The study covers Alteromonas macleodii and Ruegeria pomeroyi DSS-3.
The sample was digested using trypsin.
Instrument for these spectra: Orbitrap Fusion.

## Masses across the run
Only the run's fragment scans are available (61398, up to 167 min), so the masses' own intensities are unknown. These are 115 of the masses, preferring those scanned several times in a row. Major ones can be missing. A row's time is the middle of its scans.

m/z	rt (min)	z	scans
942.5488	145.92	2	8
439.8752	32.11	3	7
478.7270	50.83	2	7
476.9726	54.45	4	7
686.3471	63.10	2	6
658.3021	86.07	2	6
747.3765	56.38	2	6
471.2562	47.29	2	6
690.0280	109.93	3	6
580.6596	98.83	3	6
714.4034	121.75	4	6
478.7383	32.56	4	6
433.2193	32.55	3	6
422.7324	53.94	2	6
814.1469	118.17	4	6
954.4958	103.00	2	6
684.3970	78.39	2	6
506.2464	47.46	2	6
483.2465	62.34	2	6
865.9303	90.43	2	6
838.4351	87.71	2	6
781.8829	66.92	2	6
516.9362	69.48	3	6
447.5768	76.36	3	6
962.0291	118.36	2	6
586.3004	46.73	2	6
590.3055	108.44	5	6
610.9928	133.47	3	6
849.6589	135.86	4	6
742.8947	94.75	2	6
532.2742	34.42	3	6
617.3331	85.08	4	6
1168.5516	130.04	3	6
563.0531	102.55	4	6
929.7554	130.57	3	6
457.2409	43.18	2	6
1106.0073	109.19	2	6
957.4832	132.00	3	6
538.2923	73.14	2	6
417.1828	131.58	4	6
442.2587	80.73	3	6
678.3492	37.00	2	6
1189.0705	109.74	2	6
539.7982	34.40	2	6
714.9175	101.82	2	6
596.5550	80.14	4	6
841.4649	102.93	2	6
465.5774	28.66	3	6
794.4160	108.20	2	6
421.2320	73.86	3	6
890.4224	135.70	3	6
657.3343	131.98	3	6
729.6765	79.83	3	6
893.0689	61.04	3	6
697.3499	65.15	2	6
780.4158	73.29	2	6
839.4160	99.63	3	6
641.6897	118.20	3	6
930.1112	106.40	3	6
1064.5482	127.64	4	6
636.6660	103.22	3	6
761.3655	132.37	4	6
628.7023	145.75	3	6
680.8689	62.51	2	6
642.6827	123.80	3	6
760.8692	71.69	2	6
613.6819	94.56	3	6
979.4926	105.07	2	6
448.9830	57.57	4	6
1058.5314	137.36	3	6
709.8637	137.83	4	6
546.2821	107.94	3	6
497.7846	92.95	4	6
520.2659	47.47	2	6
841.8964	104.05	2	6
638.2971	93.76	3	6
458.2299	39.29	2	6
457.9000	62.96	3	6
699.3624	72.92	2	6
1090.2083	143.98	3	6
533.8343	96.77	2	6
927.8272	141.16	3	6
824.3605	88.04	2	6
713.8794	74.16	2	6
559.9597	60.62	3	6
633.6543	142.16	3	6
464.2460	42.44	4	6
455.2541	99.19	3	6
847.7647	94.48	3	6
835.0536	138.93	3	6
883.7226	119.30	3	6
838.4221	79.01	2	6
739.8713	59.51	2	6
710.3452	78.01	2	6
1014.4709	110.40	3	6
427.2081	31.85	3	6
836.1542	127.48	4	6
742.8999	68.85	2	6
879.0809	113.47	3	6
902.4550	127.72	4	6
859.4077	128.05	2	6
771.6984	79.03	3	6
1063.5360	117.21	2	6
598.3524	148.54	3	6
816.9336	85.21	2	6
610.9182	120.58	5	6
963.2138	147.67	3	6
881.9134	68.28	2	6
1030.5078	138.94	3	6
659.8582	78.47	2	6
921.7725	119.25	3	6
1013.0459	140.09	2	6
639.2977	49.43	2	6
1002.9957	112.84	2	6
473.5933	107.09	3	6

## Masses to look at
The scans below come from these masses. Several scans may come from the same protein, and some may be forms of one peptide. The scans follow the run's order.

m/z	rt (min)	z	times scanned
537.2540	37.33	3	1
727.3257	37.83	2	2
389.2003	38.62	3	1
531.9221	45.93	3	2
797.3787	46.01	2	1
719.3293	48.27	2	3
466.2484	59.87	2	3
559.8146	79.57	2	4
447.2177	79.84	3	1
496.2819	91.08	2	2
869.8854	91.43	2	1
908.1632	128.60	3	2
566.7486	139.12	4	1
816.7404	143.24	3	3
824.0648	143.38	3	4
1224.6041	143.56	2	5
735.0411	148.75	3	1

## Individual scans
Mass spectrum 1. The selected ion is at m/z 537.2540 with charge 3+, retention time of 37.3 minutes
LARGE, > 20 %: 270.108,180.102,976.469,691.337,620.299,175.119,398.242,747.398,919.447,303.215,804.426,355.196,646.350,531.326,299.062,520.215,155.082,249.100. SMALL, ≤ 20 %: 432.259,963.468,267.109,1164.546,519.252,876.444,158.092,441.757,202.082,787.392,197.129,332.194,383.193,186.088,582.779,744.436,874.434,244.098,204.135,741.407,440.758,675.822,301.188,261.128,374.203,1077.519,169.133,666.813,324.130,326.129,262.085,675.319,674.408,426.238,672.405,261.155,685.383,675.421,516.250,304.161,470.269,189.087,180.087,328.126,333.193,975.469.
Sequence: LM(ox)NASNSETDVEKR
Conf.: high, 99%
Source protein: Oligopeptide/dipeptide ABC transporter, periplasmic substrate-binding protein (SPO3774, Q5LLZ1)
Assignments:
- y1-17, 158.092
- y1, 175.119
- b2-64, 197.129
- b2, 261.128
- y2, 303.215
- y6^2, 374.203
- y3, 432.259
- y4, 531.326
- y10^2, 582.779
- y5, 646.350
- y12-17^2, 666.813
- y12^2, 675.319
- y12^2 isotope, 675.822
- y6, 747.398
- y7, 876.444
- y8, 963.468
- y9, 1077.519
- y10, 1164.546

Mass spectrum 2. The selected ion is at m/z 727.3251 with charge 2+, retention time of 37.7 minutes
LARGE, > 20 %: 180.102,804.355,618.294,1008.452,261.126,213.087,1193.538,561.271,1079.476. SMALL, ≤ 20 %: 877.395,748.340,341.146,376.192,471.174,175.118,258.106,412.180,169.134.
Sequence: LM(ox)NASNSETDVEK
Conf.: fairly high, 90%
Source protein: Oligopeptide/dipeptide ABC transporter, periplasmic substrate-binding protein (SPO3774, Q5LLZ1)
Assignments:
- b2, 261.126
- y9, 1008.452
- y10, 1079.476
- y11, 1193.538

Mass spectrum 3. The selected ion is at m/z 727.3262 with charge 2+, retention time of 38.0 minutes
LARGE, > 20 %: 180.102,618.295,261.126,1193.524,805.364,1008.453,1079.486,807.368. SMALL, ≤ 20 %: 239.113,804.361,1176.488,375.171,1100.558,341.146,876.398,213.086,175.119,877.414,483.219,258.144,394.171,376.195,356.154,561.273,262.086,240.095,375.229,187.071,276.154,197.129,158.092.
Same precursor as scan 2 and at about the same time. Shared peaks include scan 2's b2, y9, y10 and y11.
Sequence: LM(ox)NASNSETDVEK
Conf.: high, 99%
Source protein: Oligopeptide/dipeptide ABC transporter, periplasmic substrate-binding protein (SPO3774, Q5LLZ1)
Assignments:
- b2-64, 197.129
- y2-18, 258.144
- b2, 261.126
- y2, 276.154
- b3, 375.171
- y3, 375.229
- y7, 807.368
- y9, 1008.453
- y10, 1079.486
- y11-17, 1176.488
- y11, 1193.524

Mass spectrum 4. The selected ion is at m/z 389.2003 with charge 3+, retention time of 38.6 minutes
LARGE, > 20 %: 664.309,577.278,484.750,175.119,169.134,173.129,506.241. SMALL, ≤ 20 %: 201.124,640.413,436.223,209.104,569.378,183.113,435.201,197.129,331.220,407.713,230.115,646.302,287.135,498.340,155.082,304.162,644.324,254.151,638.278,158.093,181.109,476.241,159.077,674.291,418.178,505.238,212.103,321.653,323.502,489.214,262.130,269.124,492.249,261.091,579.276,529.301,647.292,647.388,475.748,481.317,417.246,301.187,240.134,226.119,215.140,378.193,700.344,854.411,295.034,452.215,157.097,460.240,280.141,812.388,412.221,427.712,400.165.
Sequence: unidentified

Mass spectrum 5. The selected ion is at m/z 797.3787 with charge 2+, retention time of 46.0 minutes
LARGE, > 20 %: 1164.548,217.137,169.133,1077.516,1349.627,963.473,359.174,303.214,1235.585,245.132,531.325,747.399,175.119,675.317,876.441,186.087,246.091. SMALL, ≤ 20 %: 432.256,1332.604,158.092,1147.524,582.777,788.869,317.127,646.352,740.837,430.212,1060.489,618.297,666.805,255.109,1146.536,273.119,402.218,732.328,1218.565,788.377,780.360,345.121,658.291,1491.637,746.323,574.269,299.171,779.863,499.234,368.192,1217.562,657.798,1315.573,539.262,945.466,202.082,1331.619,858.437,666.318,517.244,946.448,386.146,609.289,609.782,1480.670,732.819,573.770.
Relative to scan 1, the neutral mass is about 16.00 Da lighter. Recurring here: scan 1's y5, y6, y7, y8, y9, y10, y10^2 and y12^2. Shifted by that mass: that scan's b2 to 245.132.
Sequence: LMNASNSETDVEKR
Conf.: high, 99%
Source protein: Oligopeptide/dipeptide ABC transporter, periplasmic substrate-binding protein (SPO3774, Q5LLZ1)
Assignments:
- y1-17, 158.092
- y1, 175.119
- int NA, 186.087
- int SN, 202.082
- a2, 217.137
- b2, 245.132
- int MN, 246.091
- int NAS-18, 255.109
- int NAS, 273.119
- y2, 303.214
- int MNA, 317.127
- b3, 359.174
- a4, 402.218
- b4, 430.212
- y3, 432.256
- b5-18, 499.234
- b5, 517.244
- y4, 531.325
- y9^2, 539.262
- y10-18^2, 573.770
- y10-17^2, 574.269
- y10^2, 582.777
- y11-18^2, 609.289
- y11-17^2, 609.782
- y11^2, 618.297
- y5, 646.352
- y12-18^2, 666.318
- y12-17^2, 666.805
- y12^2, 675.317
- y13-17^2, 732.328
- y13^2, 740.837
- y6, 747.399
- precursor-18^2, 788.377
- precursor-17^2, 788.869
- y7-18, 858.437
- y7, 876.441
- y8-18, 945.466
- y8-17, 946.448
- y8, 963.473
- y9-17, 1060.489
- y9, 1077.516
- y10-18, 1146.536
- y10-17, 1147.524
- y10, 1164.548
- y11-17, 1218.565
- y11, 1235.585
- y12-18, 1331.619
- y12-17, 1332.604
- y12, 1349.627
- y13, 1480.670

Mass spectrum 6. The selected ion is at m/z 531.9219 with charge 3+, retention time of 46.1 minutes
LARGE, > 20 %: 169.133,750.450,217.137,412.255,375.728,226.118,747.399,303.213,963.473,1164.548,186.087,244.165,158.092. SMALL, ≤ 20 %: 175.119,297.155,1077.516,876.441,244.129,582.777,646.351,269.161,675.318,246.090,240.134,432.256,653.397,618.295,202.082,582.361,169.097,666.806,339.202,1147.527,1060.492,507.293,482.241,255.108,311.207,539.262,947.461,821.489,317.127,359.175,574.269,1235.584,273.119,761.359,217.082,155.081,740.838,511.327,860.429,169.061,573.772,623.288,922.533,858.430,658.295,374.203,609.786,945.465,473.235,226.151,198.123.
The same neutral mass as scan 5, at another charge and at about the same time. Recurring here: that scan's y9, y9^2, y10, y10^2, y11, y11^2, y12^2 and y13^2.
Sequence: LMNASNSETDVEKR
Conf.: high, 99%
Source protein: Oligopeptide/dipeptide ABC transporter, periplasmic substrate-binding protein (SPO3774, Q5LLZ1)
Assignments:
- y1-17, 158.092
- y1, 175.119
- int NA, 186.087
- int SN, 202.082
- int SE, 217.082
- a2, 217.137
- int MN, 246.090
- int NAS-18, 255.108
- int NAS, 273.119
- y2, 303.213
- int MNA, 317.127
- b3, 359.175
- y6^2, 374.203
- y3, 432.256
- y8-18^2, 473.235
- y8^2, 482.241
- y9^2, 539.262
- y10-18^2, 573.772
- y10-17^2, 574.269
- y10^2, 582.777
- y11-17^2, 609.786
- y11^2, 618.295
- y5, 646.351
- y12-17^2, 666.806
- y12^2, 675.318
- y13^2, 740.838
- y6, 747.399
- y7-18, 858.430
- y7, 876.441
- y8-18, 945.465
- y8, 963.473
- y9-17, 1060.492
- y9, 1077.516
- y10-17, 1147.527
- y10, 1164.548
- y11, 1235.584
Further peaks fit a co-eluting peptide: AATAPAAVPAPK (2+, m/z 532.81): b3 244.129, y2 244.165, y4 412.255, y5 511.327, y6 582.361, y7 653.397, y8 750.450, y9 821.489, y10 922.533

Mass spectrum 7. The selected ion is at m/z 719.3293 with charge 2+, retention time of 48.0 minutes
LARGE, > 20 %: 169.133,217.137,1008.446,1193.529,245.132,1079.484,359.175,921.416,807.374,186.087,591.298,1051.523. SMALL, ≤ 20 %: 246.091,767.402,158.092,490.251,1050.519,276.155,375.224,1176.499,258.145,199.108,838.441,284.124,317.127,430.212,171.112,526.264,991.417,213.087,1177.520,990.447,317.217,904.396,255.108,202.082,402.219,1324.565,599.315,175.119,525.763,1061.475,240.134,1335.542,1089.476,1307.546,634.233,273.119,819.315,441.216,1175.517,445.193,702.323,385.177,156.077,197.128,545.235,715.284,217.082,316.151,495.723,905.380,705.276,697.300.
Against scan 2, this peptide measures about 15.99 Da lighter. Recurring here: scan 2's y9, y10 and y11. Shifted by that mass: scan 2's b2 to 245.132.
Sequence: LMNASNSETDVEK
Conf.: high, 99%
Source protein: Oligopeptide/dipeptide ABC transporter, periplasmic substrate-binding protein (SPO3774, Q5LLZ1)
Assignments:
- int NA-28, 158.092
- int NA, 186.087
- int SN, 202.082
- int SE, 217.082
- a2, 217.137
- b2, 245.132
- int MN, 246.091
- int NAS-18, 255.108
- y2-18, 258.145
- int NAS, 273.119
- y2, 276.155
- int TDV, 316.151
- int MNA, 317.127
- b3, 359.175
- y3, 375.224
- a4, 402.219
- b4, 430.212
- int ETDV, 445.193
- y4, 490.251
- y9-18^2, 495.723
- y5, 591.298
- y6-18, 702.323
- y7, 807.374
- y8-17, 904.396
- y8, 921.416
- y9-17, 991.417
- y9, 1008.446
- y10-18, 1061.475
- y10, 1079.484
- y11-18, 1175.517
- y11-17, 1176.499
- y11, 1193.529
- y12-17, 1307.546
- y12, 1324.565
Further peaks fit a co-eluting peptide: ADPTPDAPAPTPER (2+, m/z 717.85): y1 175.119, b3 284.124, y5 599.315, y7 767.402, y8 838.441, y10 1050.519

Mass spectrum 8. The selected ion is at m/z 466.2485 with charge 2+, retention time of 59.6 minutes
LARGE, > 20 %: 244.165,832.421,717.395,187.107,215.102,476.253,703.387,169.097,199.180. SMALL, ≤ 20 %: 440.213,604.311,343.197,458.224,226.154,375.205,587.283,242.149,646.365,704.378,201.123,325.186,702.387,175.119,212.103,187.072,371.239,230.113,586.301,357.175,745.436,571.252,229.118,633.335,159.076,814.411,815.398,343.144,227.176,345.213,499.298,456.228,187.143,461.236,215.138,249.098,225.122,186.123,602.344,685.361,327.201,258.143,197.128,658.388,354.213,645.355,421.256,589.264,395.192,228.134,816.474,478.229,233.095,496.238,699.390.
Sequence: VDLQTMPK
Conf.: high, 99%
Source protein: Oligopeptide/dipeptide ABC transporter, periplasmic substrate-binding protein (SPO3774, Q5LLZ1)
Assignments:
- a2, 187.107
- int DL-28, 201.123
- int QT-18, 212.103
- b2, 215.102
- y2-18, 226.154
- int DL, 229.118
- int QT, 230.113
- int TM, 233.095
- int LQ, 242.149
- y2, 244.165
- int LQT-18, 325.186
- int LQT, 343.197
- int DLQ, 357.175
- y3, 375.205
- int DLQT, 458.224
- y4, 476.253
- y5-18, 586.301
- y5-17, 587.283
- y5, 604.311
- y6-18, 699.390
- y6, 717.395
- y7-18, 814.411
- y7-17, 815.398
- y7, 832.421

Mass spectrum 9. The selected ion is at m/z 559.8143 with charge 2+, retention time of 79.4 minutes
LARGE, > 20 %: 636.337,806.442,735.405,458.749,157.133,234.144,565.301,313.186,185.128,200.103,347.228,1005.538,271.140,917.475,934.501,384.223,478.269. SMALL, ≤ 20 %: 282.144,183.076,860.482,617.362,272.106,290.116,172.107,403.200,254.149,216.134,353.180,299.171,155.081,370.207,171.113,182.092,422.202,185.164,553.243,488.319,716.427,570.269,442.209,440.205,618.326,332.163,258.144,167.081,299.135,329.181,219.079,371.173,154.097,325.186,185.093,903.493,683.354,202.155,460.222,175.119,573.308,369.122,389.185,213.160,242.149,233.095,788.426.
Sequence: IAQAVASMLSK
Conf.: high, 99%
Source protein: Oligopeptide/dipeptide ABC transporter, periplasmic substrate-binding protein (SPO3774, Q5LLZ1)
Assignments:
- a2, 157.133
- int AV, 171.113
- int AQ-28, 172.107
- b2, 185.128
- int AQ, 200.103
- y2-18, 216.134
- int SM, 219.079
- y2, 234.144
- int AVA, 242.149
- int VAS, 258.144
- int AQA, 271.140
- int ASM-18, 272.106
- int ASM, 290.116
- int QAV, 299.171
- b3, 313.186
- int AVAS, 329.181
- int SML, 332.163
- y3, 347.228
- int AQAV, 370.207
- b4, 384.223
- int VASM, 389.185
- int ASML, 403.200
- y9-18^2, 458.749
- y4, 478.269
- y5, 565.301
- y6-18, 618.326
- y6, 636.337
- y7, 735.405
- y8-18, 788.426
- y8, 806.442
- y9-17, 917.475
- y9, 934.501
- y10, 1005.538

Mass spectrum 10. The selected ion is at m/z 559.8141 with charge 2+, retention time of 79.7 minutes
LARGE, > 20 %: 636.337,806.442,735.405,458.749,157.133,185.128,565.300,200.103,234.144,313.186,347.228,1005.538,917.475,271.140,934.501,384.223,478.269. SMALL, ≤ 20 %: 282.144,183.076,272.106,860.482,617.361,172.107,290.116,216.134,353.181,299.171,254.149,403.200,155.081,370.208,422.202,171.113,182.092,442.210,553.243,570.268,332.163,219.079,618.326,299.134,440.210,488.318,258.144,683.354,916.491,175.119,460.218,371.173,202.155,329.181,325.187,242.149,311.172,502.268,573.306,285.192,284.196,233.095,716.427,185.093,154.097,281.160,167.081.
The same precursor as scan 9 and at about the same time. Shared peaks include scan 9's y3, y4, y5, y6, y7, y8, y9 and y10.
Sequence: IAQAVASMLSK
Conf.: high, 99%
Source protein: Oligopeptide/dipeptide ABC transporter, periplasmic substrate-binding protein (SPO3774, Q5LLZ1)
Assignments:
- a2, 157.133
- int AV, 171.113
- int AQ-28, 172.107
- b2, 185.128
- int AQ, 200.103
- y2-18, 216.134
- int SM, 219.079
- y2, 234.144
- int AVA, 242.149
- int VAS, 258.144
- int AQA, 271.140
- int ASM-18, 272.106
- a3, 285.192
- int ASM, 290.116
- int QAV, 299.171
- b3, 313.186
- int AVAS, 329.181
- int SML, 332.163
- y3, 347.228
- int AQAV, 370.208
- b4, 384.223
- int ASML, 403.200
- y9-18^2, 458.749
- y4, 478.269
- y5, 565.300
- y6-18, 618.326
- y6, 636.337
- y7, 735.405
- y8, 806.442
- y9-18, 916.491
- y9-17, 917.475
- y9, 934.501
- y10, 1005.538

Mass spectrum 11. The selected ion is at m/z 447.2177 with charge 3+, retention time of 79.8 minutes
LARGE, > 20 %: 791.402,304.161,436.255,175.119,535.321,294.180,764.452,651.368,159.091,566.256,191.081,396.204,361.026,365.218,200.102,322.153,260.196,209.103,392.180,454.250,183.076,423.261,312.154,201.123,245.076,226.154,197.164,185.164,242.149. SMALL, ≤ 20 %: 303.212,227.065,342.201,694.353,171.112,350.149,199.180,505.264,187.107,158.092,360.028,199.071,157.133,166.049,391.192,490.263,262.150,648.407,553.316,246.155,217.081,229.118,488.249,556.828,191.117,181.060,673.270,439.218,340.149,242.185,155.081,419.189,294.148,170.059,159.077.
Sequence: AQYWPKFDER
Conf.: high, 99%
Source protein: Oligopeptide/dipeptide ABC transporter, periplasmic substrate-binding protein (SPO3774, Q5LLZ1)
Assignments:
- y1-17, 158.092
- imm(W), 159.091
- y1, 175.119
- b2-17, 183.076
- b2, 200.102
- y2, 304.161
- y6^2, 396.204
- y3, 419.189
- int PKFD, 488.249
- y4, 566.256
- y5, 694.353
- y6, 791.402
Further peaks fit a co-eluting peptide: EDIVAAFK (2+, m/z 446.74): b2 245.076, y2 294.180, y3 365.218, y4 436.255, y5 535.321, y6 648.407

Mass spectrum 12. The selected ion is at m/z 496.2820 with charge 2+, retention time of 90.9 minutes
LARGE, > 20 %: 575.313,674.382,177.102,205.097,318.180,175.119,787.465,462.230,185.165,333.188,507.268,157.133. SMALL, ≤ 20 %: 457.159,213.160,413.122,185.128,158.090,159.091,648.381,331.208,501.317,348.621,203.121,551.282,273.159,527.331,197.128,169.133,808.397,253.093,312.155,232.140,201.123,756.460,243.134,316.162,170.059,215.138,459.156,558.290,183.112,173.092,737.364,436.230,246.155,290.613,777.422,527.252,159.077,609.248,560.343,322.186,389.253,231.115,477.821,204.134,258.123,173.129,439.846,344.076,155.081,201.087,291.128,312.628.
Sequence: GFLVLESAR
Conf.: high, 99%
Source protein: Geranylgeranyl diphosphate synthase (ispA, Q5LX41)
Assignments:
- y1-17, 158.090
- int SA, 159.077
- y1, 175.119
- a2, 177.102
- int LV-28, 185.165
- b2, 205.097
- int LV, 213.160
- int LE-28, 215.138
- int LE, 243.134
- y2, 246.155
- y3-17, 316.162
- b3, 318.180
- y3, 333.188
- y4, 462.230
- y5-17, 558.290
- y5, 575.313
- y6, 674.382
- y7, 787.465
Further peaks fit a co-eluting peptide: DHC(cam)PVVEFGLVGR (3+, m/z 495.58): y2 232.140, b2 253.093, y3 331.208, b3 413.122, y6 648.381, y7 777.422

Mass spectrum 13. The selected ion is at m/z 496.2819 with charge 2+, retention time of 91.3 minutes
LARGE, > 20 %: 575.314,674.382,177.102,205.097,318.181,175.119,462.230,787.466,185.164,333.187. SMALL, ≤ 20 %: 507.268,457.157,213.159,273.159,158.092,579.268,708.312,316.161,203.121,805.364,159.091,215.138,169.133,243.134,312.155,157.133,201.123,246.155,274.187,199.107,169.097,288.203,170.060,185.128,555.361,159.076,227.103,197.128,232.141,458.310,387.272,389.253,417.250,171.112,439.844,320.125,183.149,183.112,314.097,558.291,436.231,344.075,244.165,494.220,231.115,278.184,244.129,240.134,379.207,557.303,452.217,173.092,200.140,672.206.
Same precursor as scan 12 and at about the same time. Shared peaks include that scan's b3, y1, y2, y3, y4, y5, y6 and y7.
Sequence: GFLVLESAR
Conf.: high, 99%
Source protein: Geranylgeranyl diphosphate synthase (ispA, Q5LX41)
Assignments:
- y1-17, 158.092
- int SA, 159.076
- y1, 175.119
- a2, 177.102
- int LV-28, 185.164
- b2, 205.097
- int LV, 213.159
- int LE-28, 215.138
- int LE, 243.134
- y2, 246.155
- y3-17, 316.161
- b3, 318.181
- y3, 333.187
- a4, 389.253
- b4, 417.250
- y4, 462.230
- y5-18, 557.303
- y5-17, 558.291
- y5, 575.314
- y6, 674.382
- y7, 787.466

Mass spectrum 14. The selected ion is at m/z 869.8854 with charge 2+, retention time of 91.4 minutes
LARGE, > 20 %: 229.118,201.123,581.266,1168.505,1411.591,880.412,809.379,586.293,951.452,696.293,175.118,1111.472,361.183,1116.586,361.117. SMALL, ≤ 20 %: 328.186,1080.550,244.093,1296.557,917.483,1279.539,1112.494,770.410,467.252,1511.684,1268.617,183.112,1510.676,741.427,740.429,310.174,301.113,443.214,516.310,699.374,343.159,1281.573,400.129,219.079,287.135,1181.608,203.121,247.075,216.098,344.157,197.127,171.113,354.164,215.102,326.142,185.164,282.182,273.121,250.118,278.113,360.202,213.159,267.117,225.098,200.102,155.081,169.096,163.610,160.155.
Sequence: DLVDQGC(cam)AALDGYGER
Conf.: high, 99%
Source protein: Geranylgeranyl diphosphate synthase (ispA, Q5LX41)
Assignments:
- y1, 175.118
- int LV-28, 185.164
- a2, 201.123
- int LV, 213.159
- int VD, 215.102
- int DQ-28, 216.098
- b2, 229.118
- int DQ, 244.093
- int GYG, 278.113
- y2-17, 287.135
- int DQG, 301.113
- b3-18, 310.174
- b3, 328.186
- int VDQ, 343.159
- y3-17, 344.157
- y3, 361.183
- b4, 443.214
- y5, 581.266
- y6, 696.293
- y7, 809.379
- y8, 880.412
- y9, 951.452
- y10, 1111.472
- y11, 1168.505
- y12-17, 1279.539
- y12, 1296.557
- y13, 1411.591

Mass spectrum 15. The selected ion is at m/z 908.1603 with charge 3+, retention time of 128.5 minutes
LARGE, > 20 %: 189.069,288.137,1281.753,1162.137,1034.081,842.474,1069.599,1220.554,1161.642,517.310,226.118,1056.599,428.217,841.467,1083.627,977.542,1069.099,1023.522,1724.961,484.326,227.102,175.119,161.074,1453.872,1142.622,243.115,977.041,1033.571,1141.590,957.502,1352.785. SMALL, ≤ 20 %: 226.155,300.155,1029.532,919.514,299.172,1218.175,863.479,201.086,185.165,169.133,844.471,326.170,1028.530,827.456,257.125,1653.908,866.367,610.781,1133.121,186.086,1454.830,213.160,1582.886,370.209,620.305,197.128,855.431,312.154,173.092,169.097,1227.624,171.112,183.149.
Sequence: GMVLGQALDIAAETAPKPLTLDQITR
Conf.: high, 99%
Source protein: Geranylgeranyl diphosphate synthase (ispA, Q5LX41)
Assignments:
- a2, 161.074
- y1, 175.119
- b2, 189.069
- int GQA, 257.125
- b3, 288.137
- int LGQ, 299.172
- int ALD, 300.155
- int LGQA, 370.209
- y4, 517.310
- y15^2, 827.456
- y17^2, 919.514
- y18^2, 977.041
- y18^2 isotope, 977.542
- y19^2, 1033.571
- y19^2 isotope, 1034.081
- y9, 1056.599
- y20^2, 1069.099
- y20^2 isotope, 1069.599
- y21^2, 1133.121
- y22^2, 1161.642
- y22^2 isotope, 1162.137
- y23^2, 1218.175
- y11, 1281.753
- y12, 1352.785
- y14, 1582.886
- y15, 1653.908
- y16, 1724.961

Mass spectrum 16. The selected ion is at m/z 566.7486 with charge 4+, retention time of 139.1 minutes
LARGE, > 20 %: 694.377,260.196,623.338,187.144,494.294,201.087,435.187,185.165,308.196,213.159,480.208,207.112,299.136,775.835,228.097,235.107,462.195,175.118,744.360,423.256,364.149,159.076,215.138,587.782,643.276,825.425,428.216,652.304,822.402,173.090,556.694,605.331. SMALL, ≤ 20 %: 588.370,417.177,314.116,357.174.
Sequence: none found

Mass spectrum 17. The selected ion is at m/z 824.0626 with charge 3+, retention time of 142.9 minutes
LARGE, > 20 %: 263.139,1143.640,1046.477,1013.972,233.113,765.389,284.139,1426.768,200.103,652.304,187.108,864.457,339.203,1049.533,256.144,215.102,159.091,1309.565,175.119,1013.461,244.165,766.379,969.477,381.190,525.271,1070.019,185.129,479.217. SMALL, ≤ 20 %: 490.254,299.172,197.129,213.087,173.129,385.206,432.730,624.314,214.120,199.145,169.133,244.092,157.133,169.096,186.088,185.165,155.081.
Sequence: SGVHAEAIVNALDFPYFGDLVVD with a sodium ion in place of a proton (+21.982 Da); the site is not settled
Conf.: low, 40%
Source protein: Oligopeptide/dipeptide ABC transporter, periplasmic substrate-binding protein (SPO3774, Q5LLZ1), if the peptide is right
Assignments:
- y2-18, 215.102
- y2, 233.113
- int NAL, 299.172
- b4, 381.190
- int AEAI, 385.206
- b9^2, 432.730
- b11^2, 525.271
- b7, 652.304
- b8, 765.389
- b9, 864.457
- b19^2, 1013.461
- y9, 1046.477
- b11, 1049.533
- b20^2, 1070.019

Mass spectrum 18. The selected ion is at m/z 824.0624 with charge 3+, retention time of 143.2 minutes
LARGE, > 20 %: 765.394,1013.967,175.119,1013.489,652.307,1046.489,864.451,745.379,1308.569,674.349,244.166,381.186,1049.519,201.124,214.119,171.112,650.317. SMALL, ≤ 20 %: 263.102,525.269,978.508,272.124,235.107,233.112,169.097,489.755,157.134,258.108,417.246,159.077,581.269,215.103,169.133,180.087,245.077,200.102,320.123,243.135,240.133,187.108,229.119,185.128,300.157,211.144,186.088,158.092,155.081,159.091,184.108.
Sequence: SGVHAEAIVNALDFPYFGDLVVD with a sodium ion in place of a proton (+21.982 Da); the site is not settled
Conf.: fairly high, 90%
Source protein: Oligopeptide/dipeptide ABC transporter, periplasmic substrate-binding protein (SPO3774, Q5LLZ1)
Assignments:
- y2-18, 215.103
- y2, 233.112
- int AEA, 272.124
- int FGD, 320.123
- b4, 381.186
- b10^2, 489.755
- b11^2, 525.269
- b6, 581.269
- b13^2, 650.317
- b7, 652.307
- b8, 765.394
- b9, 864.451
- b10, 978.508
- b19^2, 1013.489
- b11, 1049.519
- y11, 1308.569

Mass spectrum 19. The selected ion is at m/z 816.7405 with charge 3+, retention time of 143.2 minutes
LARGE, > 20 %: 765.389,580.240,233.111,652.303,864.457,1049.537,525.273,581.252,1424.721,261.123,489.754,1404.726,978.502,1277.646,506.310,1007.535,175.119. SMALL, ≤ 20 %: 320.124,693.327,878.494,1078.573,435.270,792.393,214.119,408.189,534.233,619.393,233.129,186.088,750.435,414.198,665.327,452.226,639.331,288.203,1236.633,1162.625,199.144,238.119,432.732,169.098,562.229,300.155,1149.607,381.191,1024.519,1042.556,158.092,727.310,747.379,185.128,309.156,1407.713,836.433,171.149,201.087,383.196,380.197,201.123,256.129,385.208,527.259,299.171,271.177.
Compared with scan 18, the neutral mass is about 21.97 Da lighter. Shared peaks include scan 18's b7, b8, b9, b10, b10^2, b11, b11^2 and y2. Shifted by that mass, divided by the ion's charge: scan 18's b13^2 to 639.331.
Sequence: SGVHAEAIVNALDFPYFGDLVVD
Conf.: high, 99%
Source protein: Oligopeptide/dipeptide ABC transporter, periplasmic substrate-binding protein (SPO3774, Q5LLZ1)
Assignments:
- int NA-28, 158.092
- int VV-28, 171.149
- int AI, 185.128
- int NA, 186.088
- int VV, 199.144
- int AE, 201.087
- int VN, 214.119
- y2, 233.111
- int PY-28, 233.129
- int PY, 261.123
- int NAL, 299.171
- int ALD, 300.155
- int FGD, 320.124
- b4, 381.191
- b8^2, 383.196
- int AEAI, 385.208
- int FPY, 408.189
- int NALD, 414.198
- b9^2, 432.732
- b5, 452.226
- b10^2, 489.754
- b11^2, 525.273
- int PYFGD, 580.240
- b13^2, 639.331
- b7, 652.303
- int PYFGDL, 693.327
- b8-18, 747.379
- b8, 765.389
- b9, 864.457
- b10, 978.502
- b11, 1049.537
- b12, 1162.625
- b13, 1277.646
- b14, 1424.721

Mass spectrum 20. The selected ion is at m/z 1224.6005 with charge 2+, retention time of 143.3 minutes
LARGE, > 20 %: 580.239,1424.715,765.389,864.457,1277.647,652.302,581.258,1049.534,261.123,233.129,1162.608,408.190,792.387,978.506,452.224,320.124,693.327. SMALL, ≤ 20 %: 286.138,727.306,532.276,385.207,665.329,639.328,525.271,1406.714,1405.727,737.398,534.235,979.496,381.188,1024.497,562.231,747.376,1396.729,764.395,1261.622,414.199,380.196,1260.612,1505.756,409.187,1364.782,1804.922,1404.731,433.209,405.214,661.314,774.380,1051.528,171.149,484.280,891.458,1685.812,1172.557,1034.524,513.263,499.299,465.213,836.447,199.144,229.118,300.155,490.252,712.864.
Same neutral mass as scan 19, at another charge and at about the same time. The peaks in common include scan 19's b9, b10, b11, b11^2, b12, b13, b13^2 and b14.
Sequence: SGVHAEAIVNALDFPYFGDLVVD
Conf.: fairly high, 90%
Source protein: Oligopeptide/dipeptide ABC transporter, periplasmic substrate-binding protein (SPO3774, Q5LLZ1)
Assignments:
- int VV-28, 171.149
- int VV, 199.144
- int LD, 229.118
- int PY-28, 233.129
- int PY, 261.123
- int GDL, 286.138
- int ALD, 300.155
- int FGD, 320.124
- b4, 381.188
- int AEAI, 385.207
- int FPY, 408.190
- int NALD, 414.199
- int FGDL, 433.209
- b5, 452.224
- int PYFG, 465.213
- b11^2, 525.271
- int PYFGD, 580.239
- b13^2, 639.328
- b7, 652.302
- int PYFGDL, 693.327
- b14^2, 712.864
- b8-18, 747.376
- b8, 765.389
- b9, 864.457
- b10, 978.506
- y9, 1024.497
- b11, 1049.534
- b12, 1162.608
- b13-17, 1260.612
- b13-17 isotope, 1261.622
- b13, 1277.647
- a14, 1396.729
- b14-18, 1406.714
- b14, 1424.715

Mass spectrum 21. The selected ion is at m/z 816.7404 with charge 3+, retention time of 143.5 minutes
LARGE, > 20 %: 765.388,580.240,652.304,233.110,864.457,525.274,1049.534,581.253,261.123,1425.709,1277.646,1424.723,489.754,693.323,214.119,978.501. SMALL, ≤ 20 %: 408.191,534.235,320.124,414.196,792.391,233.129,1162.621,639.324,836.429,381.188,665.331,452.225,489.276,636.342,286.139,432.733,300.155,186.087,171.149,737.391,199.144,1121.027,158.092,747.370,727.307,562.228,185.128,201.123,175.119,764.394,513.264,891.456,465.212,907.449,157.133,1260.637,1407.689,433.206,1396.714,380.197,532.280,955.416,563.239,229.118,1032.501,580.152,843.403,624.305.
Same precursor as scan 19 and at about the same time. Recurring here: that scan's b10^2, b11, b11^2, b12, b13, b13^2, b14 and y2.
Sequence: SGVHAEAIVNALDFPYFGDLVVD
Conf.: high, 99%
Source protein: Oligopeptide/dipeptide ABC transporter, periplasmic substrate-binding protein (SPO3774, Q5LLZ1)
Assignments:
- int AI-28, 157.133
- int NA-28, 158.092
- int VV-28, 171.149
- int AI, 185.128
- int NA, 186.087
- int VV, 199.144
- int LD-28, 201.123
- int VN, 214.119
- int LD, 229.118
- y2, 233.110
- int PY-28, 233.129
- int PY, 261.123
- int GDL, 286.139
- int ALD, 300.155
- int FGD, 320.124
- b4, 381.188
- int FPY, 408.191
- int NALD, 414.196
- b9^2, 432.733
- int FGDL, 433.206
- b5, 452.225
- int PYFG, 465.212
- b10^2, 489.754
- b11^2, 525.274
- int PYFGD, 580.240
- b13^2, 639.324
- b7, 652.304
- int PYFGDL, 693.323
- a8, 737.391
- b8, 765.388
- b9, 864.457
- b17-18^2, 907.449
- b10, 978.501
- b11-17, 1032.501
- b11, 1049.534
- b12, 1162.621
- b13, 1277.646
- a14, 1396.714
- b14-17, 1407.689
- b14, 1424.723

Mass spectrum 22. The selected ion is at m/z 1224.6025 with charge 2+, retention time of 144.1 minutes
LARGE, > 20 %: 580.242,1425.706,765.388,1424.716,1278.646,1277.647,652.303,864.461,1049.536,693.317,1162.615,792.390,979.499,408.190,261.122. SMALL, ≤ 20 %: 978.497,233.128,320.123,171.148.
The same precursor as scan 20. The peaks in common include that scan's b7, b8, b9, b10, b11, b12, b13 and b14.
Sequence: SGVHAEAIVNALDFPYFGDLVVD
Conf.: fairly high, 90%
Source protein: Oligopeptide/dipeptide ABC transporter, periplasmic substrate-binding protein (SPO3774, Q5LLZ1)
Assignments:
- int PY-28, 233.128
- int PY, 261.122
- int FGD, 320.123
- int FPY, 408.190
- int PYFGD, 580.242
- b7, 652.303
- b8, 765.388
- b9, 864.461
- b10, 978.497
- b10 isotope, 979.499
- b11, 1049.536
- b12, 1162.615
- b13, 1277.647
- b13 isotope, 1278.646
- b14, 1424.716

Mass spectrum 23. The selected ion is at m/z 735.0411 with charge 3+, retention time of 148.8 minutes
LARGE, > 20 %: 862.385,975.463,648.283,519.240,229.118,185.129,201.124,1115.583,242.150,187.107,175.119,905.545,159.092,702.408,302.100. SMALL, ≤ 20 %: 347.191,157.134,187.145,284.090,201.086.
Sequence: ALGLAFQIADDILDVEGDAEK
Conf.: fairly high, 90%
Source protein: Geranylgeranyl diphosphate synthase (ispA, Q5LX41)
Assignments:
- a2, 157.134
- b2, 185.129
- int AE, 201.086
- int DI-28, 201.124
- int DI, 229.118
- b3, 242.150
- int ADD, 302.100
- y3, 347.191
- y5, 519.240
- y6, 648.283
- y8, 862.385
- y9, 975.463
- b11, 1115.583

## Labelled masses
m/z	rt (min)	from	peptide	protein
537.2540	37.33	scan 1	LM(ox)NASNSETDVEKR	Oligopeptide/dipeptide ABC transporter, periplasmic substrate-binding protein (Q5LLZ1)
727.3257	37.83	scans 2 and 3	LM(ox)NASNSETDVEK	Oligopeptide/dipeptide ABC transporter, periplasmic substrate-binding protein (Q5LLZ1)
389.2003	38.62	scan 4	unknown	-
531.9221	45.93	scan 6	LMNASNSETDVEKR	Oligopeptide/dipeptide ABC transporter, periplasmic substrate-binding protein (Q5LLZ1)
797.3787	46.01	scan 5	LMNASNSETDVEKR	Oligopeptide/dipeptide ABC transporter, periplasmic substrate-binding protein (Q5LLZ1)
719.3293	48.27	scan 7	LMNASNSETDVEK	Oligopeptide/dipeptide ABC transporter, periplasmic substrate-binding protein (Q5LLZ1)
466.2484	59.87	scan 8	VDLQTMPK	Oligopeptide/dipeptide ABC transporter, periplasmic substrate-binding protein (Q5LLZ1)
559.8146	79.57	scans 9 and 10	IAQAVASMLSK	Oligopeptide/dipeptide ABC transporter, periplasmic substrate-binding protein (Q5LLZ1)
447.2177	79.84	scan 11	AQYWPKFDER	Oligopeptide/dipeptide ABC transporter, periplasmic substrate-binding protein (Q5LLZ1)
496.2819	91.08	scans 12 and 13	GFLVLESAR	ispA
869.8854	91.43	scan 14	DLVDQGC(cam)AALDGYGER	ispA
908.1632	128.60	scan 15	GMVLGQALDIAAETAPKPLTLDQITR	ispA
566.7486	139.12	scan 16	unknown	-
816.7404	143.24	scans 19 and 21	SGVHAEAIVNALDFPYFGDLVVD	Oligopeptide/dipeptide ABC transporter, periplasmic substrate-binding protein (Q5LLZ1)
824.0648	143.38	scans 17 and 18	SGVHAEAIVNALDFPYFGDLVVD and a sodium ion in place of a proton (+21.982 Da), position not fixed by the fragments	Oligopeptide/dipeptide ABC transporter, periplasmic substrate-binding protein (Q5LLZ1)
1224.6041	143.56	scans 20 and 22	SGVHAEAIVNALDFPYFGDLVVD	Oligopeptide/dipeptide ABC transporter, periplasmic substrate-binding protein (Q5LLZ1)
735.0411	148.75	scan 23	ALGLAFQIADDILDVEGDAEK	ispA

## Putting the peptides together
- Scans 1, 2, 3, 5, 6, 7, 8, 9, 10, 11, 18, 19, 20, 21 and 22: 6 peptides of Oligopeptide/dipeptide ABC transporter, periplasmic substrate-binding protein (SPO3774, Q5LLZ1). These scans cover residues 372-382, 387-404, 453-466 and 497-519 of its 519 residues. Scan 17 may belong here too.
- Scans 12, 13, 14, 15 and 23: 4 peptides of Geranylgeranyl diphosphate synthase (ispA, Q5LX41). These scans cover residues 45-53, 147-172, 206-226 and 257-272 of its 288 residues.